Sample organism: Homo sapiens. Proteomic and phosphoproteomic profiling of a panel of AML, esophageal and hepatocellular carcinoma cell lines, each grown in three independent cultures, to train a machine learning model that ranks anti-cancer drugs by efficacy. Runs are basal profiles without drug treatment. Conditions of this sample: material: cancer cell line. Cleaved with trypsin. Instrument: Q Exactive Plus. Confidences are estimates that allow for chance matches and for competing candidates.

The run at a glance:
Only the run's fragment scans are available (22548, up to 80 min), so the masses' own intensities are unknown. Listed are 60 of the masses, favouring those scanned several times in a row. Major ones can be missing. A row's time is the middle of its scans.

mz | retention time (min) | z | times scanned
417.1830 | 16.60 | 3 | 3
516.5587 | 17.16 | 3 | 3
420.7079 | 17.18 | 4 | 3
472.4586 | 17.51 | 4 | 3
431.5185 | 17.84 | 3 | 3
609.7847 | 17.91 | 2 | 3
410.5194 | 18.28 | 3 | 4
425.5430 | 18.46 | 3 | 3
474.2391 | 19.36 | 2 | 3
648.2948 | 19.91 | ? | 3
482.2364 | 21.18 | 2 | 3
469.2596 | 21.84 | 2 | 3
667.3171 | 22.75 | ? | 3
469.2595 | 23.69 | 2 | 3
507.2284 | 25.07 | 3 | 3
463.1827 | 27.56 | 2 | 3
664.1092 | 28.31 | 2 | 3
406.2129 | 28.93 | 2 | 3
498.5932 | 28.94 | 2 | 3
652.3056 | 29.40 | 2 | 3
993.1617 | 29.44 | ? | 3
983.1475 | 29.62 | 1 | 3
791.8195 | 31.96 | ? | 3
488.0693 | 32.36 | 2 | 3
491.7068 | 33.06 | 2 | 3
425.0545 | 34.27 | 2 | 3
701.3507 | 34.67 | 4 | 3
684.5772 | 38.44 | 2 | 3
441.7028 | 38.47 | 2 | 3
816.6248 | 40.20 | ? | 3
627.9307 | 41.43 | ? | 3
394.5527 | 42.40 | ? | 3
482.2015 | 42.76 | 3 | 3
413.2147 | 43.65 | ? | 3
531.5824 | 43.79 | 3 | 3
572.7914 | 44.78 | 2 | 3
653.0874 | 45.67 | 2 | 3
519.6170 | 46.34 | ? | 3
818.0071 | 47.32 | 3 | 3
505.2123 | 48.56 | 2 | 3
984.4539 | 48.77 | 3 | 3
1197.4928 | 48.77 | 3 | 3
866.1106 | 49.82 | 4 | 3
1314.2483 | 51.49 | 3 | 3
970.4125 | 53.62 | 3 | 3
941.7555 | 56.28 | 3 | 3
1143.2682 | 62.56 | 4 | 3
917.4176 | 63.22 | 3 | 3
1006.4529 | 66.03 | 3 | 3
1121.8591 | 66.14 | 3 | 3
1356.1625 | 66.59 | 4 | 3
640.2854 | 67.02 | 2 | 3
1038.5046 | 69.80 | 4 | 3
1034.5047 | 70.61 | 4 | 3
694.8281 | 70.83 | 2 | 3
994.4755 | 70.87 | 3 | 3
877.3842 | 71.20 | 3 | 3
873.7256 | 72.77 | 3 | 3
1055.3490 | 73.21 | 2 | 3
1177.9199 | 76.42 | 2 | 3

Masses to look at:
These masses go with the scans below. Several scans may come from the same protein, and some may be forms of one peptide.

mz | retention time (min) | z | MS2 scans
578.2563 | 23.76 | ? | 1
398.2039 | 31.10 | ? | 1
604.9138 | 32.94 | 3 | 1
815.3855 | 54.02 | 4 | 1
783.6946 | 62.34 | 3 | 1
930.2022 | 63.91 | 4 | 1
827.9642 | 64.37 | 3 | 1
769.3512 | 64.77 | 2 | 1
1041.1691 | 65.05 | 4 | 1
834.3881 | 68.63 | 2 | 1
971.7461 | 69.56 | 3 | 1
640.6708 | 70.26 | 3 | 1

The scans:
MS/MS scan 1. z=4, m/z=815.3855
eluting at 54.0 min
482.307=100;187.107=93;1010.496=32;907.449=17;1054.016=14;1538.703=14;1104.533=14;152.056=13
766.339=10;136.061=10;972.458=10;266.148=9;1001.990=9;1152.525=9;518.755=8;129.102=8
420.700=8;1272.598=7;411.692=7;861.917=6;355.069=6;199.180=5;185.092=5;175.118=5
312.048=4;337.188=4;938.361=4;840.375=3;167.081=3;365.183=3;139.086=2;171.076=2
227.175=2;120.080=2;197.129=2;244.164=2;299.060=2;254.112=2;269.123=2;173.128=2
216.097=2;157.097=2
Assigned peaks:
175.118,y1
482.307,y4
972.458,y8
1272.598,y11
861.917,y15(2+)
1010.496,y18(2+)
1054.016,y19(2+)
1104.533,y20(2+)
938.361,b8
167.081,b2-98
266.148,b3-98
420.700,b8-98(2+)
1001.990,b19-98(2+)
157.097,internal-SP-28
185.092,internal-SP
187.107,internal-SV
197.129,internal-PV
216.097,internal-TN
Candidates: {"S[Phospho]PVKPM[Oxidation]DSITSPSIAELHNSVTNC[Carbamidomethyl]DPPLR": "75%", "SPVKPM[Oxidation]DS[Phospho]ITSPSIAELHNSVTNC[Carbamidomethyl]DPPLR": "10%"}
Positional isomers that this scan does not fully resolve.
Source protein: Zinc finger E-box-binding homeobox 2 (ZEB2, O60315)

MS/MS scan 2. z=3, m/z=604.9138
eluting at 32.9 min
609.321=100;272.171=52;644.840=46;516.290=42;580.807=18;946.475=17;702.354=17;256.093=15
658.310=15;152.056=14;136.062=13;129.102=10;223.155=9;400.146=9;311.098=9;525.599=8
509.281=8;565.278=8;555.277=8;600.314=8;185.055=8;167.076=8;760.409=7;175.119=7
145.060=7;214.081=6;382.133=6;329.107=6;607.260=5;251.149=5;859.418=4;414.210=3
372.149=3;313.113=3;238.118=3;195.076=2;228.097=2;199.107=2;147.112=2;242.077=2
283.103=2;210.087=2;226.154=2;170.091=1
Assigned peaks:
175.119,y1
272.171,y2
607.260,y5
565.278,y10(2+)
658.310,y12(2+)
145.060,b2
509.281,y5-98
516.290,y10-98(2+)
580.807,y11-98(2+)
609.321,y12-98(2+)
644.840,y13-98(2+)
702.354,y14-98(2+)
214.081,b3-98
329.107,b4-98
400.146,b5-98
199.107,internal-PT
414.210,internal-GEAR
Candidates: {"SGS[Phospho]DAGEARPPTPAS[Phospho]PR": "85%", "S[Phospho]GSDAGEARPPTPAS[Phospho]PR": "15%"}
Positional isomers that this scan does not fully resolve.
Source protein: Signal-induced proliferation-associated protein 1 (SIPA1, Q96FS4)

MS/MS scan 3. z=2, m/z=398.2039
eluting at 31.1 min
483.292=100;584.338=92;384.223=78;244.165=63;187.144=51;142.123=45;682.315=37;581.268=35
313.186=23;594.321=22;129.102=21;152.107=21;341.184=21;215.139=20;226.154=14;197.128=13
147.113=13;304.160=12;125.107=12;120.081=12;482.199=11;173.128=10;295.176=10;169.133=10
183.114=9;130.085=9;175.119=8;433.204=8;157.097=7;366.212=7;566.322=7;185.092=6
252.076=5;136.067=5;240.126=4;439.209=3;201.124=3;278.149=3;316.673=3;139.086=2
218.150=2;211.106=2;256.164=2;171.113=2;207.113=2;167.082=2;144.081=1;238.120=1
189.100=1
Assigned peaks:
147.113,y1
244.165,y2
482.199,y4
581.268,y5
682.315,y6
215.139,b2
129.102,y1-18
130.085,y1-17
226.154,y2-18
313.186,y3-98
384.223,y4-98
483.292,y5-98
584.338,y6-98
197.128,b2-18
187.144,a2
171.113,internal-VA
173.128,internal-TV-28
183.114,internal-TV-18
201.124,internal-TV
Candidates: {"LTVAS[Phospho]PK": "99%"}
Source protein: Ankyrin repeat domain-containing protein 17 (ANKRD17, O75179)

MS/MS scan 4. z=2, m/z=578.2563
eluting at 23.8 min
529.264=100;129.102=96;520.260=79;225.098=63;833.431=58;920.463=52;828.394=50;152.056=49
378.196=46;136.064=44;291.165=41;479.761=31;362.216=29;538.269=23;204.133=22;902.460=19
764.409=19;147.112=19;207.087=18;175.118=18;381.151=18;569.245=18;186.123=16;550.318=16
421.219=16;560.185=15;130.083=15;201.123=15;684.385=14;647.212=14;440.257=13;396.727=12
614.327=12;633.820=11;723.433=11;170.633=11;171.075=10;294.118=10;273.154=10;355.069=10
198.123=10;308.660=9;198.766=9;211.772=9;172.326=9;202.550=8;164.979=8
Assigned peaks:
147.112,y1
204.133,y2
291.165,y3
378.196,y4
764.409,y8
225.098,b2
129.102,y1-18
186.123,y2-18
273.154,y3-18
833.431,y9-98
920.463,y10-98
207.087,b2-18
294.118,b3-98
381.151,b4-98
560.185,b5-18
647.212,b6-18
529.264,p-98(2+)
569.245,p-18(2+)
201.123,internal-SL
Candidates: {"HSS[Phospho]SVSLSSGK": "90%", "HSSS[Phospho]VSLSSGK": "5%"}
Positional isomers that this scan does not fully resolve.
Source protein: SLAIN motif-containing protein 1 (SLAIN1, Q8ND83)

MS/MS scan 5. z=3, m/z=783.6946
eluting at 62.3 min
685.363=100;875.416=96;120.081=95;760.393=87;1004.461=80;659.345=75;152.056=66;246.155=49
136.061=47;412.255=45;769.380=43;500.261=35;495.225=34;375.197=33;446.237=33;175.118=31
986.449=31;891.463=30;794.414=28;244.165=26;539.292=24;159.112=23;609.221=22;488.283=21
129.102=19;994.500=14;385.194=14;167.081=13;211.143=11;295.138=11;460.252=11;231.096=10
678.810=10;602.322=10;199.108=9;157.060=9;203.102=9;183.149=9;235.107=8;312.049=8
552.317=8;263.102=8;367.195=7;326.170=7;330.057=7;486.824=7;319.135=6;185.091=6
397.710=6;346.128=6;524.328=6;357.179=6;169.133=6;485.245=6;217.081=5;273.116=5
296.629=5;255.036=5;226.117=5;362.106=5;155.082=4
Assigned peaks:
175.118,y1
246.155,y2
375.197,y3
488.283,y4
602.322,y5
659.345,y6
760.393,y7
875.416,y8
1004.461,y9
255.036,b2
986.449,y9-18
157.060,b2-98
367.195,b4-98
500.261,b9-98(2+)
183.149,internal-PL-28
203.102,internal-TE-28
211.143,internal-PL
217.081,internal-DT
231.096,internal-TE
235.107,internal-FD-28
263.102,internal-FD
273.116,internal-TGN
120.081,Imm-F
Candidates: {"SS[Phospho]PLKLEFDFTEDTGNIEAR": "75%", "S[Phospho]SPLKLEFDFTEDTGNIEAR": "25%"}
Positional isomers that this scan does not fully resolve.
Source protein: Transforming acidic coiled-coil-containing protein 1 (TACC1, O75410)

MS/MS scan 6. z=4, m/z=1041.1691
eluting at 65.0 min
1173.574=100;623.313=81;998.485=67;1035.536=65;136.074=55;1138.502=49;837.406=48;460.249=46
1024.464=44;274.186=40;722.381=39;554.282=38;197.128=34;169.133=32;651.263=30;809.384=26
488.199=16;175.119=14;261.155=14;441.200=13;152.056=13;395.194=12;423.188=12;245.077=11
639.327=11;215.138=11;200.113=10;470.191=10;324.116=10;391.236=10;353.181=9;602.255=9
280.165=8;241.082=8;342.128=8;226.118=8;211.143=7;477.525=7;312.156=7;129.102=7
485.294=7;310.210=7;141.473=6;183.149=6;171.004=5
Assigned peaks:
175.119,y1
274.186,y2
460.249,y4
623.313,y5
312.156,y5(2+)
722.381,y6
837.406,y7
1138.502,y10
353.181,b3-18
215.138,a2
136.074,Imm-Y
Candidates: {"EIQNMDDNIDETY[Phospho]GVNVQFESDEEEGDEDVYGEVR": "35%", "EIQNMDDNIDET[Phospho]YGVNVQFESDEEEGDEDVYGEVR": "10%", "EIQNMDDNIDETYGVNVQFES[Phospho]DEEEGDEDVYGEVR": "10%"}
Positional isomers that this scan does not fully resolve.
Source protein: U5 small nuclear ribonucleoprotein 200 kDa helicase (SNRNP200, O75643), if the peptide is right

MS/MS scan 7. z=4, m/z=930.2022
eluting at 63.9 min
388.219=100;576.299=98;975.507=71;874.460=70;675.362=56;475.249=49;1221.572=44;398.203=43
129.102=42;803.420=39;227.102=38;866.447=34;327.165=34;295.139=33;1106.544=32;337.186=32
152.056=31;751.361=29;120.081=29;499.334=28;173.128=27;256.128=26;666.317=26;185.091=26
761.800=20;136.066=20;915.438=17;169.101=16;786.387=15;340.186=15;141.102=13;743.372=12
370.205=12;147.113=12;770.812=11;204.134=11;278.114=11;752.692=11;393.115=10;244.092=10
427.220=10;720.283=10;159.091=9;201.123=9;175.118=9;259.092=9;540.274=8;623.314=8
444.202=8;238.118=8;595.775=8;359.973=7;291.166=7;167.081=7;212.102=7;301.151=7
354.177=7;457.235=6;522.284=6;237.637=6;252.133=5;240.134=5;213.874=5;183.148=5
Assigned peaks:
147.113,y1
204.134,y2
291.166,y3
388.219,y4
475.249,y5
576.299,y6
675.362,y7
803.420,y8
874.460,y9
975.507,y10
1106.544,y11
1221.572,y12
256.128,b3
540.274,b6
915.438,b17(2+)
752.692,b21(3+)
129.102,y1-18
370.205,y4-18
457.235,y5-18
786.387,y8-17
666.317,y13-18(2+)
238.118,b3-18
337.186,b4-18
866.447,b17-98(2+)
141.102,a2
167.081,internal-PS-18
173.128,internal-LS-28
185.091,internal-PS
201.123,internal-LS
227.102,internal-PE
244.092,internal-QD
301.151,internal-TAQ
340.186,internal-IPE
427.220,internal-PEIS
Candidates: {"APSVANVGS[Phospho]HC[Carbamidomethyl]DLSLKIPEISIQDMTAQVTSPSGK": "55%", "APSVANVGSHC[Carbamidomethyl]DLS[Phospho]LKIPEISIQDMTAQVTSPSGK": "30%"}
Positional isomers that this scan does not fully resolve.
Source protein: Filamin-A (FLNA, P21333)

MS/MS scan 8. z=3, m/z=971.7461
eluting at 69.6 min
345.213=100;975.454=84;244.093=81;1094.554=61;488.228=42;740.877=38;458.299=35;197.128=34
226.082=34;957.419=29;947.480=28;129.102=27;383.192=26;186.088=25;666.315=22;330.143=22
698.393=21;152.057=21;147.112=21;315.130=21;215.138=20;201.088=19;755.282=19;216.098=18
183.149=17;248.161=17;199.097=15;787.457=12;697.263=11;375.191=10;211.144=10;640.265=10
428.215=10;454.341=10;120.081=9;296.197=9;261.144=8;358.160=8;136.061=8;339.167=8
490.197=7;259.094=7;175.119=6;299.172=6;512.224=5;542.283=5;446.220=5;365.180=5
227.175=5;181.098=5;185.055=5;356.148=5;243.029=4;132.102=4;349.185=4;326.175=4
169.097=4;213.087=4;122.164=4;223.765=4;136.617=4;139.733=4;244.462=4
Assigned peaks:
147.112,y1
248.161,y2
345.213,y3
458.299,y4
787.457,y7
947.480,y8
1094.554,y9
454.341,b4
129.102,y1-18
640.265,b11-98(2+)
755.282,b13-98(2+)
490.197,internal-C[Carbamidomethyl]SEI
120.081,Imm-F
Candidates: {"KIIVT[Phospho]DS[Phospho]DDDDDDVIFC[Carbamidomethyl]SEILPTK": "90%"}
Source protein: Transcriptional regulator Kaiso (ZBTB33, Q86T24)

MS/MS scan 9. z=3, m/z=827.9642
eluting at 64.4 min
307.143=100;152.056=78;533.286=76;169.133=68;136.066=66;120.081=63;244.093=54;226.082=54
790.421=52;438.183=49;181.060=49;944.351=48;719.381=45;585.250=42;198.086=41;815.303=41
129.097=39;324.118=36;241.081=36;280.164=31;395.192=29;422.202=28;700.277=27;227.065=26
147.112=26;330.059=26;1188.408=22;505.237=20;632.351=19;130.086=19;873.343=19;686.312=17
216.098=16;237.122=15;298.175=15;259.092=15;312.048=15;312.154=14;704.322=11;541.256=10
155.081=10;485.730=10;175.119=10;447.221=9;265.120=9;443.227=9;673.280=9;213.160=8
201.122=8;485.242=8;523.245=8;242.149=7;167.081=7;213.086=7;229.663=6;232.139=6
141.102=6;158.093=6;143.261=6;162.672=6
Assigned peaks:
147.112,y1
307.143,y2
438.183,y3
585.250,y4
700.277,y5
815.303,y6
944.351,y7
1188.408,y9
244.093,b2
541.256,b5
704.322,b6
130.086,y1-17
226.082,b2-18
227.065,b2-17
324.118,b3-17
422.202,b4-18
523.245,b5-18
686.312,b6-18
216.098,a2
201.122,internal-VT
213.086,internal-DP
237.122,internal-TY-28
241.081,internal-EE-18
259.092,internal-EE
265.120,internal-TY
280.164,internal-PVT-18
298.175,internal-PVT
312.154,internal-DPV
120.081,Imm-F
Candidates: {"QDPVTYIS[Phospho]ET[Phospho]DEEDDFMC[Carbamidomethyl]K": "75%", "QDPVT[Phospho]YIS[Phospho]ETDEEDDFMC[Carbamidomethyl]K": "15%"}
Positional isomers that this scan does not fully resolve.
Source protein: Replication factor C subunit 1 (RFC1, P35251)

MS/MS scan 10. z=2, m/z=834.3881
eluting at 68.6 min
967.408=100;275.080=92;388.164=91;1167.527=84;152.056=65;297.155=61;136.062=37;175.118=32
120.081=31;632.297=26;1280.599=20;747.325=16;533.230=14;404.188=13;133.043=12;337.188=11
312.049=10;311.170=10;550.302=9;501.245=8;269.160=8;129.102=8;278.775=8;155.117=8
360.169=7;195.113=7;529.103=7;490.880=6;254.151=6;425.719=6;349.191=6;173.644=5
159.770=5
Assigned peaks:
175.118,y1
404.188,y3
533.230,y4
632.297,y5
747.325,y6
967.408,y8
1167.527,y10
1280.599,y11
275.080,b2
388.164,b3
501.245,b4
360.169,a3
133.043,Imm-C(cam)
Candidates: {"[Carbamyl]-AC[Carbamidomethyl]LISLGYDVENDR": "90%"}
Source protein: Alpha-actinin-4 (ACTN4, O43707)

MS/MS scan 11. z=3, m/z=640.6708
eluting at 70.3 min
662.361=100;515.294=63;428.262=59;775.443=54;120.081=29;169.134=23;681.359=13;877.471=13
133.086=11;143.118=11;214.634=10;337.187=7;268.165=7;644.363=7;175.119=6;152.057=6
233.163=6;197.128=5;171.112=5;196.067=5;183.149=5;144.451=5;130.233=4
Assigned peaks:
175.119,y1
428.262,y4
214.634,y4(2+)
515.294,y5
662.361,y6
775.443,y7
171.112,b2
268.165,b3
143.118,a2
169.134,internal-PV-28
197.128,internal-PV
120.081,Imm-F
Candidates: {"GLPLGSAVSS[Phospho]PVLFSPVGR": "60%", "GLPLGSAVS[Phospho]SPVLFSPVGR": "20%", "GLPLGS[Phospho]AVSSPVLFSPVGR": "10%"}
Positional isomers that this scan does not fully resolve.
Source protein: Nuclear pore complex protein Nup133 (NUP133, Q8WUM0)

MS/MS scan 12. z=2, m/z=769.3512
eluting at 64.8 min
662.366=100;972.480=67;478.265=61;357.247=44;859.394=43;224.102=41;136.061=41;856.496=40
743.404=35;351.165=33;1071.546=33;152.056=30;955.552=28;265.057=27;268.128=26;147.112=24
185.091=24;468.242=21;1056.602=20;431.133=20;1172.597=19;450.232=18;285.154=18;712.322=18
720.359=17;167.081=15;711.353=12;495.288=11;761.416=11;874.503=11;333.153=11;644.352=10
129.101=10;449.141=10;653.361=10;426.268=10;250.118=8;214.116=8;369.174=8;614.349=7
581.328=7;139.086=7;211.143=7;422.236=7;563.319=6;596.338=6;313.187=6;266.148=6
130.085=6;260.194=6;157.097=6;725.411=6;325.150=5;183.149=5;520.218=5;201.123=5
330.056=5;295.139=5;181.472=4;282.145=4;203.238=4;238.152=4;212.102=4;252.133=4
Assigned peaks:
147.112,y1
260.194,y2
357.247,y3
712.322,y6
859.394,y7
972.480,y8
1071.546,y9
1172.597,y10
265.057,b2
129.101,y1-18
130.085,y1-17
426.268,y4-98
614.349,y6-98
761.416,y7-98
874.503,y8-98
167.081,b2-98
268.128,b3-98
369.174,b4-98
449.141,b4-18
468.242,b5-98
581.328,b6-98
720.359,p-98(2+)
Candidates: {"S[Phospho]PTTVLFTSS[Phospho]PIK": "95%"}
Source protein: DNA-binding protein RFX7 (RFX7, Q2KHR2)

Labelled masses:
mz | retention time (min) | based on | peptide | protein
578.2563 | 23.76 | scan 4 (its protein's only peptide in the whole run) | HSS[Phospho]SVSLSSGK (site uncertain) | SLAIN1 (rests on one peptide)
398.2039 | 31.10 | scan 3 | LTVAS[Phospho]PK | ANKRD17
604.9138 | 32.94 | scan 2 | SGS[Phospho]DAGEARPPTPAS[Phospho]PR (site uncertain) | SIPA1
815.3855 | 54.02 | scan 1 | S[Phospho]PVKPM[Oxidation]DSITSPSIAELHNSVTNC[Carbamidomethyl]DPPLR (site uncertain) | ZEB2
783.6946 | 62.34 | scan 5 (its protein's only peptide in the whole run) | SS[Phospho]PLKLEFDFTEDTGNIEAR (site uncertain) | TACC1 (rests on one peptide)
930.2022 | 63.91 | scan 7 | APSVANVGS[Phospho]HC[Carbamidomethyl]DLSLKIPEISIQDMTAQVTSPSGK (site uncertain) | FLNA
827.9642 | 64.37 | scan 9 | QDPVTYIS[Phospho]ET[Phospho]DEEDDFMC[Carbamidomethyl]K (site uncertain) | RFC1
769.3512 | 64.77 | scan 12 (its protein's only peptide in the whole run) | S[Phospho]PTTVLFTSS[Phospho]PIK | RFX7 (rests on one peptide)
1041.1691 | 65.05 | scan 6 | EIQNMDDNIDETY[Phospho]GVNVQFESDEEEGDEDVYGEVR (only a guess) | SNRNP200, if the peptide is right
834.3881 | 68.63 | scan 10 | [Carbamyl]-AC[Carbamidomethyl]LISLGYDVENDR | ACTN4
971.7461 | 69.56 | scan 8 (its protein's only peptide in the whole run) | KIIVT[Phospho]DS[Phospho]DDDDDDVIFC[Carbamidomethyl]SEILPTK | ZBTB33 (rests on one peptide)
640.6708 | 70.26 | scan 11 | GLPLGSAVSS[Phospho]PVLFSPVGR (site uncertain) | NUP133